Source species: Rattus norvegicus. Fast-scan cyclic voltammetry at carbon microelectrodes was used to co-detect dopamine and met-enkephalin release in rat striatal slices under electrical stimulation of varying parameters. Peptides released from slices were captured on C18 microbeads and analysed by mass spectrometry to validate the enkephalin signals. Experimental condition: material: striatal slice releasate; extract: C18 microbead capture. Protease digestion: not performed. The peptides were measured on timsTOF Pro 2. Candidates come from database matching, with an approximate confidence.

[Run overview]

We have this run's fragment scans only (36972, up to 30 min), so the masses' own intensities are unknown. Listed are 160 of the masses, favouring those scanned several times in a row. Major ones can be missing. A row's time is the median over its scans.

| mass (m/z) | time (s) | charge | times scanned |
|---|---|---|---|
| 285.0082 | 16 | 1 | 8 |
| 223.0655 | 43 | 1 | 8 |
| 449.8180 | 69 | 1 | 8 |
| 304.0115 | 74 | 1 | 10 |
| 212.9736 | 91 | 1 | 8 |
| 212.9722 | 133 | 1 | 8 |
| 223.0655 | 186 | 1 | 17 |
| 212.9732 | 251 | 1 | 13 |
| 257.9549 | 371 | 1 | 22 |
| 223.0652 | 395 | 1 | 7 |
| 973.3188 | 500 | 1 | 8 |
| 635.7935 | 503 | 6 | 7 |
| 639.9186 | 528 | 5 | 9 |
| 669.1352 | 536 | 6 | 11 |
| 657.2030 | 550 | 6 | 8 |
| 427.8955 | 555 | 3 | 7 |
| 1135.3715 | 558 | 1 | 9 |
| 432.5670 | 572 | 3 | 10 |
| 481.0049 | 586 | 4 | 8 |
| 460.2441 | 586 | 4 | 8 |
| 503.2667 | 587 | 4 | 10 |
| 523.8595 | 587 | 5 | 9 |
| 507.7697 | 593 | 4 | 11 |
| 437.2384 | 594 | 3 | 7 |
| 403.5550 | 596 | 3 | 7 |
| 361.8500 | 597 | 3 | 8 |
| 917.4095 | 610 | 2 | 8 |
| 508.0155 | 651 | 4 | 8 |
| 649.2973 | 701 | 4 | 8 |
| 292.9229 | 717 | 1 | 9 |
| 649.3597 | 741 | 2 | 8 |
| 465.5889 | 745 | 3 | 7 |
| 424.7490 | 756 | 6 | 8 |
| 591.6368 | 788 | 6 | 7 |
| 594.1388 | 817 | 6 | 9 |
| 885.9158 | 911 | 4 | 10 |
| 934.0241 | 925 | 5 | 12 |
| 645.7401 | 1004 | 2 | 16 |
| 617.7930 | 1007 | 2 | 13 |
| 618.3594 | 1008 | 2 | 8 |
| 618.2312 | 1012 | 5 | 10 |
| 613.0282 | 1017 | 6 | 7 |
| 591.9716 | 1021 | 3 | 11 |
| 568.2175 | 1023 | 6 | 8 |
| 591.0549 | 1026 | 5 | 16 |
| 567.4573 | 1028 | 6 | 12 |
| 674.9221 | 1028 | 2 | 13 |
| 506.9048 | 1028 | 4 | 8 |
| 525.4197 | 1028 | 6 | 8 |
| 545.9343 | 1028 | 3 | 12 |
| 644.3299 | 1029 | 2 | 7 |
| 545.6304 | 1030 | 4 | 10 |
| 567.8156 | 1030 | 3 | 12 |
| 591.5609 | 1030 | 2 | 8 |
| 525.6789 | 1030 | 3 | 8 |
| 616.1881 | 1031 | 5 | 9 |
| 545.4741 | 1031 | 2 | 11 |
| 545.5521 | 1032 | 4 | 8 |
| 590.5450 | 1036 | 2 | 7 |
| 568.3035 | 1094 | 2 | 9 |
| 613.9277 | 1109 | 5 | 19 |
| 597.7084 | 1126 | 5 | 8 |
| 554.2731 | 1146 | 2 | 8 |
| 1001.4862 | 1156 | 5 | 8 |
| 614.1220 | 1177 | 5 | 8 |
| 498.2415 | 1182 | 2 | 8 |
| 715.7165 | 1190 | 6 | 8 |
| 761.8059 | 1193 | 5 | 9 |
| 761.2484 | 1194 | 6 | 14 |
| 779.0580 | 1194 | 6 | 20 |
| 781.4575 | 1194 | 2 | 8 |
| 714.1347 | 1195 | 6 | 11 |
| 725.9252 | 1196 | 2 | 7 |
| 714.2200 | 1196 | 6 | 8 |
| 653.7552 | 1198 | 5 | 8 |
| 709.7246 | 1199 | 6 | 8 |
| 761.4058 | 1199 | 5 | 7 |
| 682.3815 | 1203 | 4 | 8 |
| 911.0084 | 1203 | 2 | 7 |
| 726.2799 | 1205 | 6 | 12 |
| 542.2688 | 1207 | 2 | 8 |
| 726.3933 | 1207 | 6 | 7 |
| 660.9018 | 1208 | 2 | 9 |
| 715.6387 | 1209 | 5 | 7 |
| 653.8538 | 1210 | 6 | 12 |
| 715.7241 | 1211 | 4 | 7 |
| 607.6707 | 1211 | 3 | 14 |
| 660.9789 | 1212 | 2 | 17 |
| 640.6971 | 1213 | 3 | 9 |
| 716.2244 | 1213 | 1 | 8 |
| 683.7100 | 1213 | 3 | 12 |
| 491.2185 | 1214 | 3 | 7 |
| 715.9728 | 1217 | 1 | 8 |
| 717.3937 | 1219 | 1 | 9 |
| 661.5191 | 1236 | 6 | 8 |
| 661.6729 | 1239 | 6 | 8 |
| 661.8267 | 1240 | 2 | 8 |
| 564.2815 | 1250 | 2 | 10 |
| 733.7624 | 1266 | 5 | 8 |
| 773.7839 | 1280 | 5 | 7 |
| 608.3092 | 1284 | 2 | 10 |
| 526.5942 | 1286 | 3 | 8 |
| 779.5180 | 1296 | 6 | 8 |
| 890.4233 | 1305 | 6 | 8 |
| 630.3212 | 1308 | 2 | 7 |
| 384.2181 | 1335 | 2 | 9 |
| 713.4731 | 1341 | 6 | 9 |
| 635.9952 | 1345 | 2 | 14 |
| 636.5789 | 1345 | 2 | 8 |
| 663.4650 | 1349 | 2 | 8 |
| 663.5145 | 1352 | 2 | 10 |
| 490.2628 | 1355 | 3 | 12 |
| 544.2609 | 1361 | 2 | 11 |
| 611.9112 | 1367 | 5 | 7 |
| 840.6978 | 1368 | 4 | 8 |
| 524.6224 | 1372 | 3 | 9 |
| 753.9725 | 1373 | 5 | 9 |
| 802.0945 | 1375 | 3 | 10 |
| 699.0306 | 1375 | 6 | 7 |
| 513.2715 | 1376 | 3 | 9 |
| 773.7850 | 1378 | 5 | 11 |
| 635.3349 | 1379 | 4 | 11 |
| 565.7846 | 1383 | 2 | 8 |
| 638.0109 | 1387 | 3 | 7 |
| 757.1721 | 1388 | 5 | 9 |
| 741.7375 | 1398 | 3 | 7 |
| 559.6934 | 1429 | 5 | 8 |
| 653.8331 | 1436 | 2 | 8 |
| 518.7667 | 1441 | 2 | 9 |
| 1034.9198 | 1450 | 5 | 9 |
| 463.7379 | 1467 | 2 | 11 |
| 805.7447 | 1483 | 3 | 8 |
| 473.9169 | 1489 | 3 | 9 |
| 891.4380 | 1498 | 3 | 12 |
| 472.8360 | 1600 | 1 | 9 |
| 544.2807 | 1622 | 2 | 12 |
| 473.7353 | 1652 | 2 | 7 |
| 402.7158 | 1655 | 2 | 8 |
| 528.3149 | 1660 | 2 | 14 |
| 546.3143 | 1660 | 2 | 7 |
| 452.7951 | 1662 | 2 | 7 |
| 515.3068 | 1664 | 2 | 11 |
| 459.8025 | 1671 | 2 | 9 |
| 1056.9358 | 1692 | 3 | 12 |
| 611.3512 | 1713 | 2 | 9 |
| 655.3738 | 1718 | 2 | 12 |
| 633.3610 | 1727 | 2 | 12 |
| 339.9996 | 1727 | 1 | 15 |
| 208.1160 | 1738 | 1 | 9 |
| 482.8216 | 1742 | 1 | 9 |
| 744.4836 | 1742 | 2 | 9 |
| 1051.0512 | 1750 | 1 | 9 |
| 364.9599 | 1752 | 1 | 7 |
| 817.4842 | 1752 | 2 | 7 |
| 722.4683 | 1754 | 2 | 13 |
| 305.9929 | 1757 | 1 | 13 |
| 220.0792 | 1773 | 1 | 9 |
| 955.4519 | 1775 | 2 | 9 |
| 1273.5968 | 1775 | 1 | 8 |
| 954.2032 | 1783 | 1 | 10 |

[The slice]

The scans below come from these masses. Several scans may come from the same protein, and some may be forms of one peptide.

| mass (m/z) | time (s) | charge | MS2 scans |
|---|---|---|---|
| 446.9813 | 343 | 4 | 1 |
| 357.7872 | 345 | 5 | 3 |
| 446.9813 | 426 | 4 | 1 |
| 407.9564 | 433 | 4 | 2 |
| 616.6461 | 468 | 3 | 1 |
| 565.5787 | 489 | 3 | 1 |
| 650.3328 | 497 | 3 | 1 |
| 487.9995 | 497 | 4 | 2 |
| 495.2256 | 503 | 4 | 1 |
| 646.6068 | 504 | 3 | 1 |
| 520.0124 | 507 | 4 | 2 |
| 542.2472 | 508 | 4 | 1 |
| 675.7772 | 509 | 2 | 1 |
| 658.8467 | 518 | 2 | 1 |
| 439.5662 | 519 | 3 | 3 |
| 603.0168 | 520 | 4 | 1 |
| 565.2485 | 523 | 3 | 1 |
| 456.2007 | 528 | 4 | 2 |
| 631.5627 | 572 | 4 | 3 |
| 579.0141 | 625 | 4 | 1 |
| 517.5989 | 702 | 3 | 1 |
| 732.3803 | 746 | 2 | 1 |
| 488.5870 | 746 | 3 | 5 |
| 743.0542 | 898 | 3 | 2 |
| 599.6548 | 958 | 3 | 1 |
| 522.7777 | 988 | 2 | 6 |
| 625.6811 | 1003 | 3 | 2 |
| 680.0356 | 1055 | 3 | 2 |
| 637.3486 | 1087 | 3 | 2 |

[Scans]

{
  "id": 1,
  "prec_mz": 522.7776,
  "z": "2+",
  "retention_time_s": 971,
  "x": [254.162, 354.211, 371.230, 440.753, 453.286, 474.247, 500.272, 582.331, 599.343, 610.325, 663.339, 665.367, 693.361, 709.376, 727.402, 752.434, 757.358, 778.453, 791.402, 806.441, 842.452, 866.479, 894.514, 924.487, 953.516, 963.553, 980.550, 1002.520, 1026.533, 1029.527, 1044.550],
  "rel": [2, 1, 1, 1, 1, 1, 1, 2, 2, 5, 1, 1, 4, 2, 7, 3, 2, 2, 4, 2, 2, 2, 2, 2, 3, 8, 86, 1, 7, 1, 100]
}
First choice: PRQVEM(+15.99)IR (confidence 90%)
Protein: Protein phosphatase 1 regulatory subunit 1B (Ppp1r1b, Q6J4I0)
Annotated peaks:
* 254.162 = b2
* 371.230 = y3-64
* 474.247 = y7^2
* 500.272 = y4-64
* 582.331 = a5
* 599.343 = y5-64
* 610.325 = b5
* 663.339 = y5
* 693.361 = b6-64
* 727.402 = y6-64
* 757.358 = b6
* 791.402 = y6
* 806.441 = b7-64
* 1044.550 = parent

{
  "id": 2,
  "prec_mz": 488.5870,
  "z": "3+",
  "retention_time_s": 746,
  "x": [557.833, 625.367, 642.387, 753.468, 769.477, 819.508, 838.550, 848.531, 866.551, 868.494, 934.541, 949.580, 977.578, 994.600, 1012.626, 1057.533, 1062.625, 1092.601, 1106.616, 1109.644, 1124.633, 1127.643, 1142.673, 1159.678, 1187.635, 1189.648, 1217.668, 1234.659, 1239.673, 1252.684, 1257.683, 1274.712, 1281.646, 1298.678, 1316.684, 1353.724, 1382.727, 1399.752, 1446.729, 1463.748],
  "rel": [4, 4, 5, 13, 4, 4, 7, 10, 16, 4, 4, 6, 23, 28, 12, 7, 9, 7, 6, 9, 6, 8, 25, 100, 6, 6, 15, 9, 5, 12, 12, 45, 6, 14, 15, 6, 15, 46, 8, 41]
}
First choice: (+42.01)-M(+15.99)DPKDRKKIQF (confidence 99%)
Protein: Protein phosphatase 1 regulatory subunit 1B (Ppp1r1b, Q6J4I0)
Annotated peaks:
* 625.367 = internal PKDRK
* 753.468 = internal PKDRKK
* 819.508 = y6
* 934.541 = y7
* 1057.533 = b8
* 1062.625 = y8
* 1106.616 = b9-64
* 1142.673 = y9-17
* 1159.678 = y9
* 1234.659 = b10-64
* 1257.683 = y10-17
* 1274.712 = y10
* 1281.646 = b10-17
* 1298.678 = b10
* 1463.748 = parent

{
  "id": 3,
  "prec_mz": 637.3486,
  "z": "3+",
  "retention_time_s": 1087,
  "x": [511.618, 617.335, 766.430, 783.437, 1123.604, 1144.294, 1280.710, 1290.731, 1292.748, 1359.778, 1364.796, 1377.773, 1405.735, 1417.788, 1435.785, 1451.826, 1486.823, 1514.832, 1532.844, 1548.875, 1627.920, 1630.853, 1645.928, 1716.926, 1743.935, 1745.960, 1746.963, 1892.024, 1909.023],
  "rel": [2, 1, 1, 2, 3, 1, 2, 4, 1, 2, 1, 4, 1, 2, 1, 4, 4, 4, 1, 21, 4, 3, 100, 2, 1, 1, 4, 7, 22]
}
First choice: YTPPSLKAVQRIAESHL (confidence 90%)
Protein: Protein phosphatase 1 regulatory subunit 1B (Ppp1r1b, Q6J4I0)
Annotated peaks:
* 766.430 = y14-17^2
* 1123.604 = y10
* 1364.796 = y12
* 1451.826 = y13
* 1548.875 = y14
* 1627.920 = y15-18
* 1645.928 = y15
* 1746.963 = y16

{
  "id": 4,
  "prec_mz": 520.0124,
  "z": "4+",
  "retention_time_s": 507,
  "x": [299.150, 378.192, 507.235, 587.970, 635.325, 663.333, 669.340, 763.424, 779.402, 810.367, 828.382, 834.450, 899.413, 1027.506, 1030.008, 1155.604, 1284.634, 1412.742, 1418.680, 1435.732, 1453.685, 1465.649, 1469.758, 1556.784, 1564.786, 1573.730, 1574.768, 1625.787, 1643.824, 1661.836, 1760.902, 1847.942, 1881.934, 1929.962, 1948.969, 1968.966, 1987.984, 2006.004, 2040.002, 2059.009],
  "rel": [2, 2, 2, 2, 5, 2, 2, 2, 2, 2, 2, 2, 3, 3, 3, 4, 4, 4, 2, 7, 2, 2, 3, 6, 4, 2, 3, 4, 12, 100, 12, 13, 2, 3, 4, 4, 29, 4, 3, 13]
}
First choice: AGTSVPEERQSTAKKEKGSS (confidence 99%)
Protein: Diacylglycerol kinase beta (Dgkb, P49621)
Annotated peaks:
* 378.192 = y4
* 507.235 = y5
* 635.325 = y6
* 669.340 = y19^3
* 763.424 = y7
* 834.450 = y8
* 1418.680 = y13-17
* 1435.732 = y13
* 1564.786 = y14
* 1643.824 = y15-18
* 1661.836 = y15
* 1760.902 = y16
* 1847.942 = y17
* 1948.969 = y18
* 1987.984 = y19-18
* 2006.004 = y19

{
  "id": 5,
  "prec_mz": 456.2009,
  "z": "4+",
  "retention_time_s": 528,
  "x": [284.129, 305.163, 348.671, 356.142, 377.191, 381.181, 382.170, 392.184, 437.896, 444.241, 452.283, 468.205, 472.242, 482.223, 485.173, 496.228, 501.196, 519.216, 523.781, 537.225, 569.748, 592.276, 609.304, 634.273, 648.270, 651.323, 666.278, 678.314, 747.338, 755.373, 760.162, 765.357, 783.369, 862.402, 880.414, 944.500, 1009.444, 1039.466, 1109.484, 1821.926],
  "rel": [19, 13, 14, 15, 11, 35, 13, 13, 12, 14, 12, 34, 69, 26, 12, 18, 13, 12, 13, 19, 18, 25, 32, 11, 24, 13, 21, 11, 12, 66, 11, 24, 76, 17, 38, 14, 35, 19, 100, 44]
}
First choice: RVSEHSSPEEESSPHQ (confidence 99%)
Protein: Protein phosphatase 1 regulatory subunit 1B (Ppp1r1b, Q6J4I0)
Annotated peaks:
* 284.129 = y2
* 305.163 = b5^2
* 348.671 = b6^2
* 356.142 = internal PEE
* 381.181 = y3
* 392.184 = b7^2
* 468.205 = y4
* 472.242 = b4
* 485.173 = internal PEEE
* 496.228 = b9-18^2
* 537.225 = y5-18
* 569.748 = b10^2
* 592.276 = b5-17
* 609.304 = b5
* 634.273 = b11^2
* 666.278 = y6-18
* 678.314 = b6-18
* 755.373 = a7
* 765.357 = b7-18
* 783.369 = b7
* 862.402 = b8-18
* 880.414 = b8
* 1009.444 = b9

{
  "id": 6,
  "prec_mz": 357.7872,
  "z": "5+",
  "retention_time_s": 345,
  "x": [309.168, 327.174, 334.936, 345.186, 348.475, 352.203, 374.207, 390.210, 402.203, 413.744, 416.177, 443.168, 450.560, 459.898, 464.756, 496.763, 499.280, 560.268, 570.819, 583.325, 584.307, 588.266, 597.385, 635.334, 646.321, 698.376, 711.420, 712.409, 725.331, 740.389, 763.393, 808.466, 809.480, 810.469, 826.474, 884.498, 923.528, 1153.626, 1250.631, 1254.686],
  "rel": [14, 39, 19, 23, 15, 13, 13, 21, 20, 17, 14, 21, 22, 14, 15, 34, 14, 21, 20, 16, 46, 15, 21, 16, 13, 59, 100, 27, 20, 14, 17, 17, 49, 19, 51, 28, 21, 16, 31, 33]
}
First choice: RTSGEGHHPKSKRPNP (confidence 99%)
Protein: Protein phosphatase 1 regulatory subunit 1B (Ppp1r1b, Q6J4I0)
Annotated peaks:
* 327.174 = y3
* 345.186 = b3
* 374.207 = a4
* 402.203 = b4
* 413.744 = y7^2
* 560.268 = a6
* 588.266 = b6
* 597.385 = internal PKSKR
* 698.376 = y6
* 725.331 = b7
* 808.466 = y7-18
* 809.480 = y7-17
* 826.474 = y7
* 923.528 = y8
* 1254.686 = y11

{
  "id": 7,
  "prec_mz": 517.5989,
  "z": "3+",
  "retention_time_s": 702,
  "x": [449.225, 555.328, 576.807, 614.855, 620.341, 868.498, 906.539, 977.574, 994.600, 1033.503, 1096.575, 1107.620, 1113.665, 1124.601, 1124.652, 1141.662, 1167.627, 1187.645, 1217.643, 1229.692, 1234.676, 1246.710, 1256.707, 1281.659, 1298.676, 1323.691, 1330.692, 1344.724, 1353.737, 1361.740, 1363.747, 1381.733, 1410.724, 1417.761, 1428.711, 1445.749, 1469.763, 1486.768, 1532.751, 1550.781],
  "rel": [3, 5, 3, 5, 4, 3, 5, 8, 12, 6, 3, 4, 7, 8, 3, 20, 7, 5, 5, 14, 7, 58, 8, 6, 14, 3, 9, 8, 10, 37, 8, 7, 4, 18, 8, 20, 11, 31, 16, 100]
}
Compared with scan 2, this peptide measures about 87.04 Da heavier. The peaks in common include that scan's b10. Shifted by that mass: scan 2's y6 to 906.539 (y7 here), y9 to 1246.710 (y10 here), y10 to 1361.740 (y11 here).
First choice: (+42.01)-M(+15.99)DPKDRKKIQFS (confidence 90%)
Protein: Protein phosphatase 1 regulatory subunit 1B (Ppp1r1b, Q6J4I0)
Annotated peaks:
* 576.807 = b9-18^2
* 614.855 = y10-18^2
* 906.539 = y7
* 1229.692 = y10-17
* 1234.676 = b10-64
* 1246.710 = y10
* 1281.659 = b10-17
* 1298.676 = b10
* 1344.724 = y11-17
* 1361.740 = y11
* 1381.733 = b11-64
* 1417.761 = a11
* 1428.711 = b11-17
* 1445.749 = b11
* 1550.781 = parent

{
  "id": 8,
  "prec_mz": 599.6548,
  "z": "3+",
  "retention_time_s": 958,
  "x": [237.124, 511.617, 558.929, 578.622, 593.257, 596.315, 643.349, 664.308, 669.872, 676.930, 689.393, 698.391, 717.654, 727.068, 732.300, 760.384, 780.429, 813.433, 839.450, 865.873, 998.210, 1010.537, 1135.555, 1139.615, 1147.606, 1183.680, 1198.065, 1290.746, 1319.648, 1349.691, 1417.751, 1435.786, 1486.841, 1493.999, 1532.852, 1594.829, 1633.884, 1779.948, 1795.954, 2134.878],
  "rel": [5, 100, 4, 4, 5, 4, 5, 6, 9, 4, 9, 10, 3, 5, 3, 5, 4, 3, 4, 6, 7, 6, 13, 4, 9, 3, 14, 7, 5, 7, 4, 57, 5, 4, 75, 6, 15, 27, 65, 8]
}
Compared with scan 3, the neutral mass is about 113.08 Da lighter. Moved by the same mass: scan 3's y10 to 1010.537 (y9 here), y14 to 1435.786 (y13 here), y15 to 1532.852 (y14 here), y16 to 1633.884 (y15 here).
First choice: YTPPSLKAVQRIAESH (confidence 90%)
Protein: Protein phosphatase 1 regulatory subunit 1B (Ppp1r1b, Q6J4I0)
Annotated peaks:
* 237.124 = a2
* 511.617 = y14^3
* 669.872 = y12^2
* 1010.537 = y9
* 1435.786 = y13
* 1532.852 = y14
* 1633.884 = y15

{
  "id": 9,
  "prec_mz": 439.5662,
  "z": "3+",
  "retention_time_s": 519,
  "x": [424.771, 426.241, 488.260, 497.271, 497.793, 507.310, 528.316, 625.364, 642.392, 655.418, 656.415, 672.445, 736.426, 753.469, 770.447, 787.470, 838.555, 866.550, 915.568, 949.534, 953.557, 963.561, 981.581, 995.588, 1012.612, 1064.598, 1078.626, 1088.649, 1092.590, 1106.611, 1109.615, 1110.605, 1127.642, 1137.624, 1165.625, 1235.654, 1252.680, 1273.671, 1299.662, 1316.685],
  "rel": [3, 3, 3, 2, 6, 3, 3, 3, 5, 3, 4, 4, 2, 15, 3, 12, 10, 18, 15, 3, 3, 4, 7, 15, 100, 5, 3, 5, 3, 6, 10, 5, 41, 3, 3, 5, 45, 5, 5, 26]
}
Compared with scan 2, this peptide measures about 147.06 Da lighter. Moved by the same mass: that scan's y6 to 672.445 (y5 here), y7 to 787.470 (y6 here), y8 to 915.568 (y7 here), y9 to 1012.612 (y8 here), y10 to 1127.642 (y9 here).
First choice: (+42.01)-M(+15.99)DPKDRKKIQ (confidence 99%)
Protein: Protein phosphatase 1 regulatory subunit 1B (Ppp1r1b, Q6J4I0)
Annotated peaks:
* 497.271 = internal PKDR
* 528.316 = internal KDRK
* 625.364 = internal PKDRK
* 655.418 = y5-17
* 672.445 = y5
* 753.469 = internal PKDRKK
* 770.447 = y6-17
* 787.470 = y6
* 915.568 = y7
* 995.588 = y8-17
* 1012.612 = y8
* 1106.611 = b9-64
* 1127.642 = y9
* 1316.685 = parent

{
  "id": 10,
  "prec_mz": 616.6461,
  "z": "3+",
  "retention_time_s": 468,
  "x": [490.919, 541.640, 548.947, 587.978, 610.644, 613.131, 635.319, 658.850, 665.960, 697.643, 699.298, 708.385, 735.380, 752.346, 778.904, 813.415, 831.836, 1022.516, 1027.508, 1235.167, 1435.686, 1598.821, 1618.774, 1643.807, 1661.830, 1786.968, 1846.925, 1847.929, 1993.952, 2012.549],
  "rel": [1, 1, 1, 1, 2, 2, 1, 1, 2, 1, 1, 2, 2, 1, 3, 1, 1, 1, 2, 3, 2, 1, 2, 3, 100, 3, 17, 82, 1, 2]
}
First choice: SVPEERQSTAKKEKGSS (confidence 90%)
Protein: Diacylglycerol kinase beta (Dgkb, P49621)
Annotated peaks:
* 610.644 = parent-18^3
* 635.319 = y6
* 1022.516 = y10
* 1598.821 = b14
* 1643.807 = y15-18
* 1661.830 = y15
* 1847.929 = parent

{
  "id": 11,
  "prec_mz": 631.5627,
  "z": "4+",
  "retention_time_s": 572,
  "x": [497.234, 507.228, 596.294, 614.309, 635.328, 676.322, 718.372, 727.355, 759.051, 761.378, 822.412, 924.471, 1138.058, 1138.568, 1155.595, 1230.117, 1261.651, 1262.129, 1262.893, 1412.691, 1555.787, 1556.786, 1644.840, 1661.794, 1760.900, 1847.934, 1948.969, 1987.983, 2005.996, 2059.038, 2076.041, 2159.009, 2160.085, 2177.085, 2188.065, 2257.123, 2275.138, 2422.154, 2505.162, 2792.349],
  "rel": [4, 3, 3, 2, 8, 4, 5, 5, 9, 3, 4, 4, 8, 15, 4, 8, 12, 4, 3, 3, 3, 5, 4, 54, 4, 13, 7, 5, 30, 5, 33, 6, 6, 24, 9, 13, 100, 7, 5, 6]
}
Compared with scan 4, this peptide measures about 446.20 Da heavier. Recurring here: scan 4's y5, y6, y16, y17, y18 and y19.
First choice: TM(+15.99)PTAGTSVPEERQSTAKKEKGSS (confidence 90%)
Protein: Diacylglycerol kinase beta (Dgkb, P49621)
Annotated peaks:
* 507.228 = y5
* 635.328 = y6
* 718.372 = y13^2
* 759.051 = y22^3
* 822.412 = y15-18^2
* 924.471 = y17^2
* 1138.058 = y22^2
* 1138.568 = y22^2 13C
* 1760.900 = y16
* 1847.934 = y17
* 1948.969 = y18
* 1987.983 = y19-18
* 2005.996 = y19
* 2059.038 = y20-18
* 2160.085 = y21-18
* 2257.123 = b21-17
* 2275.138 = y22
* 2422.154 = y23

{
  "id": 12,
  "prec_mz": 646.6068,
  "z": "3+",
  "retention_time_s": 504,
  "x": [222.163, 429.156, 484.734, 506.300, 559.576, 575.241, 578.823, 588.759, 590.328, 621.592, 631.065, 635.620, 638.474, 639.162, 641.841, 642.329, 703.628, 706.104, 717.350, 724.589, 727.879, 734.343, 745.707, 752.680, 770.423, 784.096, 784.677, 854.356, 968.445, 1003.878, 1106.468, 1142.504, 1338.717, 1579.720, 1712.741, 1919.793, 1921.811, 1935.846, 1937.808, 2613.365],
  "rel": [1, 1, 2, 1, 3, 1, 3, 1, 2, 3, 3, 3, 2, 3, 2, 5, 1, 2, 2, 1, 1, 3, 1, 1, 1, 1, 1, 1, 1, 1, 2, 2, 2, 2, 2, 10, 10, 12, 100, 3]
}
First choice: HSSPEEESSPHQRTSGEG (confidence 60%)
Protein: Protein phosphatase 1 regulatory subunit 1B (Ppp1r1b, Q6J4I0), if the peptide is right
Annotated peaks:
* 484.734 = y9^2
* 734.343 = y7
* 854.356 = y8-17
* 968.445 = y9
* 1142.504 = y11
* 1937.808 = parent

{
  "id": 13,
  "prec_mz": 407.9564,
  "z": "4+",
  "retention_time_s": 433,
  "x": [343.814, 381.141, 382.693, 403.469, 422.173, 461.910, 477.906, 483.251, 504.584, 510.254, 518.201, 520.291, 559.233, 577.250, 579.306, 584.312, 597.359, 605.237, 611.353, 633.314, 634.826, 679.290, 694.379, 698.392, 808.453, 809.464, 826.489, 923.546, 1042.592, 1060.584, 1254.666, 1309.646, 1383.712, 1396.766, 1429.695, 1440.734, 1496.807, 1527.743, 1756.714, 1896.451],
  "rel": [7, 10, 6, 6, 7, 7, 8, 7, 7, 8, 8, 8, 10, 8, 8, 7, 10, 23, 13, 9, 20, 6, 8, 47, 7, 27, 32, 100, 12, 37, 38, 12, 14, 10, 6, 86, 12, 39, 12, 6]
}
Relative to scan 6, this peptide measures about 156.10 Da lighter. Recurring here: scan 6's y6, y7, y8 and y11.
First choice: TSGEGHHPKSKRPNP (confidence 99%)
Protein: Protein phosphatase 1 regulatory subunit 1B (Ppp1r1b, Q6J4I0)
Annotated peaks:
* 382.693 = y14^4
* 403.469 = parent-18^4
* 461.910 = y12^3
* 483.251 = y4
* 611.353 = y5
* 698.392 = y6
* 808.453 = y7-18
* 809.464 = y7-17
* 826.489 = y7
* 923.546 = y8
* 1042.592 = y9-18
* 1060.584 = y9
* 1254.666 = y11
* 1383.712 = y12
* 1440.734 = y13
* 1527.743 = y14

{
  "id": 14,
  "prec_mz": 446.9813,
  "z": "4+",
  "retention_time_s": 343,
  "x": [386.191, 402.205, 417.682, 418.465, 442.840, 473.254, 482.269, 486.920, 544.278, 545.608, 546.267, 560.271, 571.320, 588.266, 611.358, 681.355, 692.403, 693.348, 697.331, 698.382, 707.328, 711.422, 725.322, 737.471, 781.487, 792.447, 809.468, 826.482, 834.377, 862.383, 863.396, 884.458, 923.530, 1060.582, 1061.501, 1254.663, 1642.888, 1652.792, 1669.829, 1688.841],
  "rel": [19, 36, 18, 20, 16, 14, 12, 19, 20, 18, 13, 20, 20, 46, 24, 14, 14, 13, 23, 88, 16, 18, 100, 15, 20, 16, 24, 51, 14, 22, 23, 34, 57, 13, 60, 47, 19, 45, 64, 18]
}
Same neutral mass as scan 6, in a different charge state and at about the same time. Recurring here: scan 6's b4, b6, b7, y6, y7, y8 and y11.
First choice: RTSGEGHHPKSKRPNP (confidence 99%)
Protein: Protein phosphatase 1 regulatory subunit 1B (Ppp1r1b, Q6J4I0)
Annotated peaks:
* 402.205 = b4
* 486.920 = b13^3
* 544.278 = b10^2
* 560.271 = a6
* 588.266 = b6
* 611.358 = y5
* 681.355 = y6-17
* 697.331 = a7
* 698.382 = y6
* 707.328 = b7-18
* 725.322 = b7
* 809.468 = y7-17
* 826.482 = y7
* 834.377 = a8
* 862.383 = b8
* 863.396 = b8 13C
* 923.530 = y8
* 1060.582 = y9
* 1254.663 = y11
* 1652.792 = b15-17
* 1669.829 = b15

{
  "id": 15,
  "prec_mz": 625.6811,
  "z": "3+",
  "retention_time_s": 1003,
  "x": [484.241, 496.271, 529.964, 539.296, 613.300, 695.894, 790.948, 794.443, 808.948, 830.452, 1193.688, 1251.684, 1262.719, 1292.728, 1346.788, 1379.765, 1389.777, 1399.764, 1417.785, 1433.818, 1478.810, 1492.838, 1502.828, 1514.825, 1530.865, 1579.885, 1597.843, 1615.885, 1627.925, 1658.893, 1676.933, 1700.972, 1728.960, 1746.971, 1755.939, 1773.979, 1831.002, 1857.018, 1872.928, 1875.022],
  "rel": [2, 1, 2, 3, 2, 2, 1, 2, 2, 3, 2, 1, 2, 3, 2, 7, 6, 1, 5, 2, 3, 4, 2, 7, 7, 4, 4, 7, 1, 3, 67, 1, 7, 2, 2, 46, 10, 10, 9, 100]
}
First choice: TPPSLKAVQRIAESHLQ (confidence 99%)
Protein: Protein phosphatase 1 regulatory subunit 1B (Ppp1r1b, Q6J4I0)
Annotated peaks:
* 484.241 = y4
* 496.271 = b5
* 613.300 = y5
* 830.452 = y15-17^2
* 1251.684 = y11
* 1262.719 = b12
* 1379.765 = y12
* 1478.810 = b14
* 1492.838 = y13
* 1579.885 = y14
* 1597.843 = b15-18
* 1615.885 = b15
* 1658.893 = y15-18
* 1676.933 = y15
* 1700.972 = a16
* 1728.960 = b16
* 1755.939 = y16-18
* 1773.979 = y16
* 1875.022 = parent

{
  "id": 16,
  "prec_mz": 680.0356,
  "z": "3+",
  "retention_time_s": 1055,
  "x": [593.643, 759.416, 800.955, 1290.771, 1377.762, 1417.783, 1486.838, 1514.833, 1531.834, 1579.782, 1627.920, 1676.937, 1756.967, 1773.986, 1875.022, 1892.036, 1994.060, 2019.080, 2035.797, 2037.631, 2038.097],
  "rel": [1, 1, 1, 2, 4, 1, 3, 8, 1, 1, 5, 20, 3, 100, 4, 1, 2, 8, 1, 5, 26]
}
Compared with scan 3, the neutral mass is about 128.06 Da heavier. Moved by the same mass: scan 3's y14 to 1676.937 (y15 here), y15 to 1773.986 (y16 here), y16 to 1875.022 (y17 here).
First choice: YTPPSLKAVQRIAESHLQ (confidence 60%)
Protein: Protein phosphatase 1 regulatory subunit 1B (Ppp1r1b, Q6J4I0), if the peptide is right
Annotated peaks:
* 1676.937 = y15
* 1756.967 = y16-17
* 1773.986 = y16
* 1875.022 = y17
* 1892.036 = b17
* 2038.097 = parent

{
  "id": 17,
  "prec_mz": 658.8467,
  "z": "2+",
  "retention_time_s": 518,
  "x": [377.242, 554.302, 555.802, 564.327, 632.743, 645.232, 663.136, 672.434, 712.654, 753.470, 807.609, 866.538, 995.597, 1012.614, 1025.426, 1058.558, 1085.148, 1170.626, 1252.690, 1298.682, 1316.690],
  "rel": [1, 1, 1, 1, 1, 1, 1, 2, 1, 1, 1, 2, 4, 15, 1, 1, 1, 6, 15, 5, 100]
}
First choice: (+42.01)-M(+15.99)DPKDRKKIQ (confidence 90%)
Protein: Protein phosphatase 1 regulatory subunit 1B (Ppp1r1b, Q6J4I0)
Annotated peaks:
* 555.802 = y9-17^2
* 564.327 = y9^2
* 645.232 = b5
* 672.434 = y5
* 995.597 = y8-17
* 1012.614 = y8
* 1170.626 = b9
* 1316.690 = parent

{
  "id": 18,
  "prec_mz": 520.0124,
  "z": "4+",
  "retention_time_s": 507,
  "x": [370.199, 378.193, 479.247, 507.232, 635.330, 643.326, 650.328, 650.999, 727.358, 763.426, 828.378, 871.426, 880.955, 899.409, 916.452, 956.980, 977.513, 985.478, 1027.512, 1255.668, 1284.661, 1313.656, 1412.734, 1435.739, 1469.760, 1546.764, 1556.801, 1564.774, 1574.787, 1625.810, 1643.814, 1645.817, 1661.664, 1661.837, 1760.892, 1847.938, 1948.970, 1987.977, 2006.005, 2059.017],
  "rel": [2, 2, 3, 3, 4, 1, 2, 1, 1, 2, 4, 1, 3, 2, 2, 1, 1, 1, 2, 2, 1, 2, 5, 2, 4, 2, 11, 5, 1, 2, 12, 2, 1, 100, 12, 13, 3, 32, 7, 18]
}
The same precursor as scan 4 and at about the same time. Recurring here: scan 4's y7, y13, y14, y15, y16, y17, y18 and y19.
First choice: AGTSVPEERQSTAKKEKGSS (confidence 99%)
Protein: Diacylglycerol kinase beta (Dgkb, P49621)
Annotated peaks:
* 378.193 = y4
* 479.247 = y13^3
* 507.232 = y5
* 635.330 = y6
* 650.328 = y18^3
* 763.426 = y7
* 880.955 = y16^2
* 977.513 = b19-18^2
* 1435.739 = y13
* 1546.764 = y14-18
* 1564.774 = y14
* 1643.814 = y15-18
* 1661.837 = y15
* 1760.892 = y16
* 1847.938 = y17
* 1948.970 = y18
* 1987.977 = y19-18
* 2006.005 = y19

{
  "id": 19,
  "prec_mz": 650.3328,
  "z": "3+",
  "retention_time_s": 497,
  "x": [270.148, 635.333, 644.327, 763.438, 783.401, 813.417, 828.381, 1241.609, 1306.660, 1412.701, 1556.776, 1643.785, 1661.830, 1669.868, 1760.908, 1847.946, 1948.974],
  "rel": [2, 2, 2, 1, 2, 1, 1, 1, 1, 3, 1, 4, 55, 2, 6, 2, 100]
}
Against scan 4, this peptide measures about 128.04 Da lighter. Shared peaks include scan 4's y6, y7, y15, y16 and y17.
First choice: TSVPEERQSTAKKEKGSS (confidence 90%)
Protein: Diacylglycerol kinase beta (Dgkb, P49621)
Annotated peaks:
* 270.148 = b3-18
* 635.333 = y6
* 644.327 = parent-18^3
* 763.438 = y7
* 1643.785 = y15-18
* 1661.830 = y15
* 1760.908 = y16
* 1847.946 = y17
* 1948.974 = parent

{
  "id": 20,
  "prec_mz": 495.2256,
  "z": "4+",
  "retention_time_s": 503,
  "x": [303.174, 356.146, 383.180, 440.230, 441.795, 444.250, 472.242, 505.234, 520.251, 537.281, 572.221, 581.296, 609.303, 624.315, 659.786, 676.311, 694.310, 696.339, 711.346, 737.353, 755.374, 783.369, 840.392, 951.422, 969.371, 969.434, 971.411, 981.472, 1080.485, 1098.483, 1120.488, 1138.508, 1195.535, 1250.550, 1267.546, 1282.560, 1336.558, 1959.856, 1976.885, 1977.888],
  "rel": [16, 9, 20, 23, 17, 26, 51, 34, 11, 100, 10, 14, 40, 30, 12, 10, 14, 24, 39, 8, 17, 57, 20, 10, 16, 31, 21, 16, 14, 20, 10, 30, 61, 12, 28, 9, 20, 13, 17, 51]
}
Compared with scan 5, the neutral mass is about 156.10 Da heavier. The peaks in common include scan 5's b4, b5 and b7. Shifted by that mass: scan 5's y2 to 440.230 (y3 here), y3 to 537.281 (y4 here), y4 to 624.315 (y5 here).
First choice: RVSEHSSPEEESSPHQR (confidence 99%)
Protein: Protein phosphatase 1 regulatory subunit 1B (Ppp1r1b, Q6J4I0)
Annotated peaks:
* 303.174 = y2
* 356.146 = internal PEE
* 383.180 = b7-18^2
* 440.230 = y3
* 444.250 = a4
* 472.242 = b4
* 505.234 = b9^2
* 520.251 = y4-17
* 537.281 = y4
* 572.221 = internal PEEES
* 609.303 = b5
* 624.315 = y5
* 694.310 = y6-17
* 696.339 = b6
* 711.346 = y6
* 755.374 = a7
* 783.369 = b7
* 840.392 = y7
* 951.422 = y8-18
* 969.434 = y8
* 1098.483 = y9
* 1120.488 = b10-18
* 1138.508 = b10
* 1195.535 = y10
* 1267.546 = b11
* 1282.560 = y11
* 1336.558 = b12-18
* 1977.888 = parent

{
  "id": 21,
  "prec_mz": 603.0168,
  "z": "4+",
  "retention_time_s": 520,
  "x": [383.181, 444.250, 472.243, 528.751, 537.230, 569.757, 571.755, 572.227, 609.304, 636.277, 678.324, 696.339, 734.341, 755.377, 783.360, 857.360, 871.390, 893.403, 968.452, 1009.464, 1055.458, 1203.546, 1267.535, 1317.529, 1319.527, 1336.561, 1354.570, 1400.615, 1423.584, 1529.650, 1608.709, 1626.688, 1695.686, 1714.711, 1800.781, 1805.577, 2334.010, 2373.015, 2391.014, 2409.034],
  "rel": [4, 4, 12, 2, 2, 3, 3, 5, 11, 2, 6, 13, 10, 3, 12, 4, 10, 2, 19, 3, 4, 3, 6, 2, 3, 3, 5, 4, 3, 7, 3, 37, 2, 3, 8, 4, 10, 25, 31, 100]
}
Relative to scan 20, this peptide measures about 431.16 Da heavier. The peaks in common include that scan's b4, b5, b6, b7 and b11. Shifted by that mass: scan 20's y2 to 734.341 (y7 here), y3 to 871.390 (y8 here), y4 to 968.452 (y9 here), y5 to 1055.458 (y10 here), y8 to 1400.615 (y13 here).
First choice: RVSEHSSPEEESSPHQRTSGEG (confidence 99%)
Protein: Protein phosphatase 1 regulatory subunit 1B (Ppp1r1b, Q6J4I0)
Annotated peaks:
* 383.181 = b7-18^2
* 444.250 = a4
* 472.243 = b4
* 569.757 = b10^2
* 571.755 = y11^2
* 609.304 = b5
* 636.277 = y12^2
* 678.324 = b6-18
* 696.339 = b6
* 734.341 = y7
* 755.377 = a7
* 783.360 = b7
* 857.360 = y16^2
* 871.390 = y8
* 893.403 = b16-18^2
* 968.452 = y9
* 1009.464 = b9
* 1055.458 = y10
* 1267.535 = b11
* 1336.561 = b12-18
* 1354.570 = b12
* 1400.615 = y13
* 1423.584 = b13-18
* 1529.650 = y14
* 1608.709 = y15-18
* 1626.688 = y15
* 1695.686 = y16-18
* 1800.781 = y17
* 2334.010 = b21
* 2409.034 = parent

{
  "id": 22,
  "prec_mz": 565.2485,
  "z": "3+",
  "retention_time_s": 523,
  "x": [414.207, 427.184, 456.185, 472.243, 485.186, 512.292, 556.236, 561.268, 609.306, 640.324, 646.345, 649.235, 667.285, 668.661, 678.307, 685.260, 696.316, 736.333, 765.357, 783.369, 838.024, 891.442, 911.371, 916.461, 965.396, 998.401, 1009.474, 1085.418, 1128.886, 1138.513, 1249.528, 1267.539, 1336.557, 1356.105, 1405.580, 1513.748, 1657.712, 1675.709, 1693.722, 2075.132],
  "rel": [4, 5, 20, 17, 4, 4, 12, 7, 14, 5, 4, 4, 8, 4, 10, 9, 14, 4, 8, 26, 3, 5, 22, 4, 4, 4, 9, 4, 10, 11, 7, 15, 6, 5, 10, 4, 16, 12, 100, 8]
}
Compared with scan 5, the neutral mass is about 128.05 Da lighter. Shared peaks include scan 5's b4, b5 and b7.
First choice: RVSEHSSPEEESSPH (confidence 99%)
Protein: Protein phosphatase 1 regulatory subunit 1B (Ppp1r1b, Q6J4I0)
Annotated peaks:
* 427.184 = y4
* 456.185 = y8^2
* 472.243 = b4
* 485.186 = internal PEEE
* 556.236 = y5
* 561.268 = b10-17^2
* 609.306 = b5
* 667.285 = y6-18
* 678.307 = b6-18
* 685.260 = y6
* 696.316 = b6
* 765.357 = b7-18
* 783.369 = b7
* 911.371 = y8
* 998.401 = y9
* 1009.474 = b9
* 1085.418 = y10
* 1138.513 = b10
* 1249.528 = b11-18
* 1267.539 = b11
* 1336.557 = b12-18
* 1693.722 = parent

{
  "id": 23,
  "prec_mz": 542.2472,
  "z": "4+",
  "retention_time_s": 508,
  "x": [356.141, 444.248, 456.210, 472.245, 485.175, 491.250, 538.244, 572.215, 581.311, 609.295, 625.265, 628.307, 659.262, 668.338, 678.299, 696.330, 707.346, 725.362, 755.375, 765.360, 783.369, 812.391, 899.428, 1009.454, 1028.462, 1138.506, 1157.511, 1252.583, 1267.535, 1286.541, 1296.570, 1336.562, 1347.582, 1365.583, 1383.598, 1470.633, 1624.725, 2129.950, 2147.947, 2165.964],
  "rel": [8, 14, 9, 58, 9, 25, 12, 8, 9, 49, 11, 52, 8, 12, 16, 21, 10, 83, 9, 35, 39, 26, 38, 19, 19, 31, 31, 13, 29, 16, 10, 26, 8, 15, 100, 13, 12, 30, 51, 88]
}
Compared with scan 20, the neutral mass is about 188.09 Da heavier. Shared peaks include scan 20's b4, b5, b6, b7, b10 and b11. Shifted by that mass: that scan's y2 to 491.250 (y4 here), y3 to 628.307 (y5 here), y4 to 725.362 (y6 here), y5 to 812.391 (y7 here), y6 to 899.428 (y8 here).
First choice: RVSEHSSPEEESSPHQRTS (confidence 99%)
Protein: Protein phosphatase 1 regulatory subunit 1B (Ppp1r1b, Q6J4I0)
Annotated peaks:
* 356.141 = internal PEE
* 444.248 = a4
* 472.245 = b4
* 485.175 = internal PEEE
* 491.250 = y4
* 572.215 = internal PEEES
* 581.311 = a5
* 609.295 = b5
* 625.265 = b11-18^2
* 628.307 = y5
* 668.338 = a6
* 696.330 = b6
* 707.346 = y6-18
* 725.362 = y6
* 755.375 = a7
* 765.360 = b7-18
* 783.369 = b7
* 812.391 = y7
* 899.428 = y8
* 1009.454 = b9
* 1028.462 = y9
* 1138.506 = b10
* 1157.511 = y10
* 1267.535 = b11
* 1286.541 = y11
* 1336.562 = b12-18
* 1365.583 = y12-18
* 1383.598 = y12
* 1470.633 = y13
* 2165.964 = parent

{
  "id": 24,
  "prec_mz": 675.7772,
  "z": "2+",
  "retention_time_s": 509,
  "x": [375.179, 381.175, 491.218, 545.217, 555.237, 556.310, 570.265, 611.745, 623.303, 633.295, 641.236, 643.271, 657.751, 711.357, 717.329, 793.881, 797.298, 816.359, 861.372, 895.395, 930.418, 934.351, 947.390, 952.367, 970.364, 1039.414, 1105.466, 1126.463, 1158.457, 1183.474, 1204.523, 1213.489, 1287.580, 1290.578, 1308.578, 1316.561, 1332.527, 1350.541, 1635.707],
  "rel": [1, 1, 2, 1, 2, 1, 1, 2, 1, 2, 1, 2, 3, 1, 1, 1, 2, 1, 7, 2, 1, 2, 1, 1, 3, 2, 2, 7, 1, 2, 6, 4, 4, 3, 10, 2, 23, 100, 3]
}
First choice: HSSPEEESSPHQ (confidence 90%)
Protein: Protein phosphatase 1 regulatory subunit 1B (Ppp1r1b, Q6J4I0)
Annotated peaks:
* 381.175 = y3
* 555.237 = y5
* 952.367 = b9-18
* 970.364 = b9
* 1039.414 = y9
* 1126.463 = y10
* 1204.523 = b11
* 1213.489 = y11
* 1350.541 = parent

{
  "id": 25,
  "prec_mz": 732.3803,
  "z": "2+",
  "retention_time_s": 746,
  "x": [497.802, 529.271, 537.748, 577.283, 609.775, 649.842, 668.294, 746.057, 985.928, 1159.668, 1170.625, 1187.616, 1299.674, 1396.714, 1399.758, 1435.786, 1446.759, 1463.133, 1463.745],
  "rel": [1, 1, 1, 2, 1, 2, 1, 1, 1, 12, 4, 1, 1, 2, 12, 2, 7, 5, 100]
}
First choice: (+42.01)-M(+15.99)DPKDRKKIQF (confidence 90%)
Protein: Protein phosphatase 1 regulatory subunit 1B (Ppp1r1b, Q6J4I0)
Annotated peaks:
* 529.271 = b8^2
* 577.283 = b9-17^2
* 649.842 = b10^2
* 1159.668 = y9
* 1170.625 = b9

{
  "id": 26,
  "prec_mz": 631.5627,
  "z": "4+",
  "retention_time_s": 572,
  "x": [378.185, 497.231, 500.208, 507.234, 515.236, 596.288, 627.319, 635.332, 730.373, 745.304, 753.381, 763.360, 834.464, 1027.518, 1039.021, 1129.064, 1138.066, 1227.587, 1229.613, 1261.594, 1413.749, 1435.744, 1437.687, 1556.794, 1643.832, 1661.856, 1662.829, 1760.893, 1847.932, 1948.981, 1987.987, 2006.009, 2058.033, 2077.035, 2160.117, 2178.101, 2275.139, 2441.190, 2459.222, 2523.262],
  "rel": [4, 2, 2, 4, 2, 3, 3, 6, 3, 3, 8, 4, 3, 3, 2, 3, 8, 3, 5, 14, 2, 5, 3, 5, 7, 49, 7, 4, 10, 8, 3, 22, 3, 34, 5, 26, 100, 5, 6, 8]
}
The same precursor as scan 11 and at about the same time. Shared peaks include scan 11's y5, y6, y16, y17, y18, y19, y22 and y22^2.
First choice: TM(+15.99)PTAGTSVPEERQSTAKKEKGSS (confidence 99%)
Protein: Diacylglycerol kinase beta (Dgkb, P49621)
Annotated peaks:
* 500.208 = b5-18
* 507.234 = y5
* 515.236 = internal PTAGTS
* 635.332 = y6
* 745.304 = b8-18
* 834.464 = y8
* 1039.021 = y20^2
* 1129.064 = b21-17^2
* 1138.066 = y22^2
* 1435.744 = y13
* 1437.687 = b14-64
* 1643.832 = y15-18
* 1661.856 = y15
* 1760.893 = y16
* 1847.932 = y17
* 1948.981 = y18
* 1987.987 = y19-18
* 2006.009 = y19
* 2077.035 = y20
* 2178.101 = y21
* 2275.139 = y22

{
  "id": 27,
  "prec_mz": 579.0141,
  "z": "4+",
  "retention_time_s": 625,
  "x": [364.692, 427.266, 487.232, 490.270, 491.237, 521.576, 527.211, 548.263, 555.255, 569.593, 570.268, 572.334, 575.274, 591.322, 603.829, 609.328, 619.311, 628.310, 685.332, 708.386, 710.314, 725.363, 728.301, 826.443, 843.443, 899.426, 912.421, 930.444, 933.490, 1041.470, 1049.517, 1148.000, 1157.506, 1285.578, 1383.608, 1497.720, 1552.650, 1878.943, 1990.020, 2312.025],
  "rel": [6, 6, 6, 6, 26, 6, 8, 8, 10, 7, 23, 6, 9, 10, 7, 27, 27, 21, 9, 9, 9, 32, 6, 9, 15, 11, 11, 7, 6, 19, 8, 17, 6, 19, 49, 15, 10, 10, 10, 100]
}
Against scan 23, this peptide measures about 147.07 Da heavier. Shared peaks include scan 23's y5, y6, y8, y10 and y12. Shifted by that mass: scan 23's b4 to 619.311 (b5 here), b7 to 930.444 (b8 here), b10 to 1285.578 (b11 here).
First choice: FRVSEHSSPEEESSPHQRTS (confidence 90%)
Protein: Protein phosphatase 1 regulatory subunit 1B (Ppp1r1b, Q6J4I0)
Annotated peaks:
* 490.270 = b4
* 491.237 = y4
* 570.268 = b10-17^2
* 591.322 = a5
* 619.311 = b5
* 628.310 = y5
* 725.363 = y6
* 899.426 = y8
* 930.444 = b8
* 1157.506 = y10
* 1285.578 = b11
* 1383.608 = y12

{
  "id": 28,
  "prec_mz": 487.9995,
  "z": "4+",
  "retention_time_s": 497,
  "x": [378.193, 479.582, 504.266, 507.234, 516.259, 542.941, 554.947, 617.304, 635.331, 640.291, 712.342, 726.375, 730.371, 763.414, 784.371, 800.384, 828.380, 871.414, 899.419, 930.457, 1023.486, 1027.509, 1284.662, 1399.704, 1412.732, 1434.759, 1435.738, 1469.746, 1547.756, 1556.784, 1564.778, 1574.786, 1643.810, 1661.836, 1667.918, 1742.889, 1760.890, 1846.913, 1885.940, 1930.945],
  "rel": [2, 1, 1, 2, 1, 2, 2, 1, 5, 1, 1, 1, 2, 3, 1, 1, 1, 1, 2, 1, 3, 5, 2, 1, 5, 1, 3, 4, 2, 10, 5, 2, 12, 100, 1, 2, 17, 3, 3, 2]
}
Same neutral mass as scan 19, at another charge and at about the same time. Shared peaks include that scan's y6, y15 and y16.
First choice: TSVPEERQSTAKKEKGSS (confidence 90%)
Protein: Diacylglycerol kinase beta (Dgkb, P49621)
Annotated peaks:
* 378.193 = y4
* 507.234 = y5
* 635.331 = y6
* 640.291 = internal PEERQ
* 763.414 = y7
* 1435.738 = y13
* 1547.756 = y14-17
* 1564.778 = y14
* 1643.810 = y15-18
* 1661.836 = y15
* 1742.889 = y16-18
* 1760.890 = y16

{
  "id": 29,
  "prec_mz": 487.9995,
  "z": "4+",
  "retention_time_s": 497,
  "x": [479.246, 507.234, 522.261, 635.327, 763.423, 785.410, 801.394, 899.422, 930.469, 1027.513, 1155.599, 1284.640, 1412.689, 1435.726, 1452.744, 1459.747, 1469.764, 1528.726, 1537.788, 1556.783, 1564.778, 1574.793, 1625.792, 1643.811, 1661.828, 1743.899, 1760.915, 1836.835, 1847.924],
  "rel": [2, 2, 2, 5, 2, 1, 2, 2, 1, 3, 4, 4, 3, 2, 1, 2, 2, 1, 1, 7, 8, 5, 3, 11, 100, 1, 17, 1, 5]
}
The same precursor as scan 28 and at about the same time. The peaks in common include that scan's y5, y6, y7, y13, y14, y15 and y16.
First choice: TSVPEERQSTAKKEKGSS (confidence 90%)
Protein: Diacylglycerol kinase beta (Dgkb, P49621)
Annotated peaks:
* 479.246 = y13^3
* 507.234 = y5
* 522.261 = y14^3
* 635.327 = y6
* 763.423 = y7
* 1435.726 = y13
* 1564.778 = y14
* 1643.811 = y15-18
* 1661.828 = y15
* 1760.915 = y16
* 1847.924 = y17

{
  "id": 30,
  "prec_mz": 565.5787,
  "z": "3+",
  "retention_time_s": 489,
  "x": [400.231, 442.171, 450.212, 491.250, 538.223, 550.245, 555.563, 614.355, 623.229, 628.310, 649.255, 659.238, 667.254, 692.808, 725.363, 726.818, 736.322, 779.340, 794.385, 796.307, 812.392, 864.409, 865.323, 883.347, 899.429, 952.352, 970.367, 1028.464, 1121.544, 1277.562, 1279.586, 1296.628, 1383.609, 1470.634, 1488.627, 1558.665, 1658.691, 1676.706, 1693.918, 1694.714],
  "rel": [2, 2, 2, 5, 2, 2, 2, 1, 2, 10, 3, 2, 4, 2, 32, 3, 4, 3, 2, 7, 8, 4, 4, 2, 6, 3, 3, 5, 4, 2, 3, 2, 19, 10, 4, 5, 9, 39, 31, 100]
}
Against scan 24, the neutral mass is about 344.17 Da heavier. The peaks in common include scan 24's b9. Moved by the same mass: scan 24's y3 to 725.363 (y6 here), y5 to 899.429 (y8 here), y9 to 1383.609 (y12 here), y10 to 1470.634 (y13 here).
First choice: HSSPEEESSPHQRTS (confidence 99%)
Protein: Protein phosphatase 1 regulatory subunit 1B (Ppp1r1b, Q6J4I0)
Annotated peaks:
* 442.171 = b8^2
* 450.212 = y8^2
* 491.250 = y4
* 538.223 = b5
* 628.310 = y5
* 649.255 = b6-18
* 659.238 = internal PEEESS
* 667.254 = b6
* 725.363 = y6
* 726.818 = y13-18^2
* 736.322 = b13-17^2
* 779.340 = y14^2
* 794.385 = y7-18
* 796.307 = b7
* 812.392 = y7
* 865.323 = b8-18
* 883.347 = b8
* 899.429 = y8
* 952.352 = b9-18
* 970.367 = b9
* 1028.464 = y9
* 1383.609 = y12
* 1470.634 = y13
* 1488.627 = b13
* 1694.714 = parent

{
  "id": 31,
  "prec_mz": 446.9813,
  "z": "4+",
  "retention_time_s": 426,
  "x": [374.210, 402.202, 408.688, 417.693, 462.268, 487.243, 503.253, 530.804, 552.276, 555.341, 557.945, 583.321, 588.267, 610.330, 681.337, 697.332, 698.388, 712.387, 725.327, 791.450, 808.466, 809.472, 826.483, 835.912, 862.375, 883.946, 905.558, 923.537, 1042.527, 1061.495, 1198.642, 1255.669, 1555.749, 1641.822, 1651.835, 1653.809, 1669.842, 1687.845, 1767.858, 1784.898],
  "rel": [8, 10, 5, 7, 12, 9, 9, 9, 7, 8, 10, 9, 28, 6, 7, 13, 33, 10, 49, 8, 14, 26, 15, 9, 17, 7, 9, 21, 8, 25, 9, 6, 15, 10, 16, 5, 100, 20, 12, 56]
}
The same precursor as scan 14. Recurring here: that scan's b4, b6, b7, b8, b15, y6, y7 and y8.
First choice: RTSGEGHHPKSKRPNP (confidence 90%)
Protein: Protein phosphatase 1 regulatory subunit 1B (Ppp1r1b, Q6J4I0)
Annotated peaks:
* 374.210 = a4
* 402.202 = b4
* 462.268 = y8^2
* 530.804 = y9^2
* 588.267 = b6
* 697.332 = a7
* 698.388 = y6
* 725.327 = b7
* 808.466 = y7-18
* 809.472 = y7-17
* 826.483 = y7
* 862.375 = b8
* 923.537 = y8
* 1651.835 = b15-18
* 1669.842 = b15
* 1784.898 = parent

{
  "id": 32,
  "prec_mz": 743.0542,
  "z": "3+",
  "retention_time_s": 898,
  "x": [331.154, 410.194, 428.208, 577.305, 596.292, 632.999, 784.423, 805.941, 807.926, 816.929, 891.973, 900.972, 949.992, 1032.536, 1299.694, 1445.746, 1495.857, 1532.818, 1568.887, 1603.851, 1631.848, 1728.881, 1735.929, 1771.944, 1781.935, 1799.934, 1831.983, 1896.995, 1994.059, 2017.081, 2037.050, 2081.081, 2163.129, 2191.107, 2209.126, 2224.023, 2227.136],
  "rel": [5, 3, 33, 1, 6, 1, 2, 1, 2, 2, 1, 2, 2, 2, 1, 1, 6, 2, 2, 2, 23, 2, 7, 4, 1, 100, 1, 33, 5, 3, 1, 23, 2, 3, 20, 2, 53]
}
First choice: (+42.01)-M(+15.99)DPKDRKKIQFSVPAPPSQ (confidence 90%)
Protein: Protein phosphatase 1 regulatory subunit 1B (Ppp1r1b, Q6J4I0)
Annotated peaks:
* 331.154 = y3
* 410.194 = y4-18
* 428.208 = y4
* 577.305 = b9-17^2
* 596.292 = y6
* 807.926 = b13-17^2
* 891.973 = b15-17^2
* 1032.536 = b18-17^2
* 1445.746 = b11
* 1532.818 = b12
* 1603.851 = a13
* 1631.848 = b13
* 1728.881 = b14
* 1735.929 = b15-64
* 1771.944 = a15
* 1781.935 = b15-18
* 1799.934 = b15
* 1896.995 = b16
* 1994.059 = b17
* 2017.081 = b18-64
* 2081.081 = b18
* 2227.136 = parent

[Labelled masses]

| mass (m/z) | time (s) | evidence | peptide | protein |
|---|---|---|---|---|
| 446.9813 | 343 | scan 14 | RTSGEGHHPKSKRPNP | Ppp1r1b |
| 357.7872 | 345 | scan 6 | RTSGEGHHPKSKRPNP | Ppp1r1b |
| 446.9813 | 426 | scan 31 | RTSGEGHHPKSKRPNP | Ppp1r1b |
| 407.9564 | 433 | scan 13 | TSGEGHHPKSKRPNP | Ppp1r1b |
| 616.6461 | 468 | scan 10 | SVPEERQSTAKKEKGSS | Dgkb |
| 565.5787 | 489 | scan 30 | HSSPEEESSPHQRTS | Ppp1r1b |
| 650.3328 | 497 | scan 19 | TSVPEERQSTAKKEKGSS | Dgkb |
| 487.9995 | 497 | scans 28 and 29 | TSVPEERQSTAKKEKGSS | Dgkb |
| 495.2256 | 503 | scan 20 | RVSEHSSPEEESSPHQR | Ppp1r1b |
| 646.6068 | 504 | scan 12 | HSSPEEESSPHQRTSGEG (uncertain) | Ppp1r1b, if the peptide is right |
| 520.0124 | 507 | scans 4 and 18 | AGTSVPEERQSTAKKEKGSS | Dgkb |
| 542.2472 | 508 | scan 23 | RVSEHSSPEEESSPHQRTS | Ppp1r1b |
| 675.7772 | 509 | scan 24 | HSSPEEESSPHQ | Ppp1r1b |
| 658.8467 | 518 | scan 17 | (+42.01)-M(+15.99)DPKDRKKIQ | Ppp1r1b |
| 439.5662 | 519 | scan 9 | (+42.01)-M(+15.99)DPKDRKKIQ | Ppp1r1b |
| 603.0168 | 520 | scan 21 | RVSEHSSPEEESSPHQRTSGEG | Ppp1r1b |
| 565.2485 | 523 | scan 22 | RVSEHSSPEEESSPH | Ppp1r1b |
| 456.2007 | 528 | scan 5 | RVSEHSSPEEESSPHQ | Ppp1r1b |
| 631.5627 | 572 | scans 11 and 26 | TM(+15.99)PTAGTSVPEERQSTAKKEKGSS | Dgkb |
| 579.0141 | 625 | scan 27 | FRVSEHSSPEEESSPHQRTS | Ppp1r1b |
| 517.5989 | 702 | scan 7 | (+42.01)-M(+15.99)DPKDRKKIQFS | Ppp1r1b |
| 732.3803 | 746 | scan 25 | (+42.01)-M(+15.99)DPKDRKKIQF | Ppp1r1b |
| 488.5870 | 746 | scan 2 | (+42.01)-M(+15.99)DPKDRKKIQF | Ppp1r1b |
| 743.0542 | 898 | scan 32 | (+42.01)-M(+15.99)DPKDRKKIQFSVPAPPSQ | Ppp1r1b |
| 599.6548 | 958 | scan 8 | YTPPSLKAVQRIAESH | Ppp1r1b |
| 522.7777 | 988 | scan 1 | PRQVEM(+15.99)IR | Ppp1r1b |
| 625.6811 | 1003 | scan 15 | TPPSLKAVQRIAESHLQ | Ppp1r1b |
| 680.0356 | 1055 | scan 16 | YTPPSLKAVQRIAESHLQ (uncertain) | Ppp1r1b, if the peptide is right |
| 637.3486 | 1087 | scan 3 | YTPPSLKAVQRIAESHL | Ppp1r1b |

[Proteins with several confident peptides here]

- Scans 1, 2, 3, 5, 6, 7, 8, 9, 13, 14, 15, 17, 20, 21, 22, 23, 24, 25, 27, 30, 31 and 32: 18 peptides of Protein phosphatase 1 regulatory subunit 1B (Ppp1r1b, Q6J4I0). These scans cover residues 1-19, 22-29, 39-71 and 74-91 of its 205 residues. Scans 12 and 16 may belong here too.
- Scans 4, 10, 11, 18, 19, 26, 28 and 29: 4 peptides of Diacylglycerol kinase beta (Dgkb, P49621). These scans cover residues 377-400 of its 801 residues.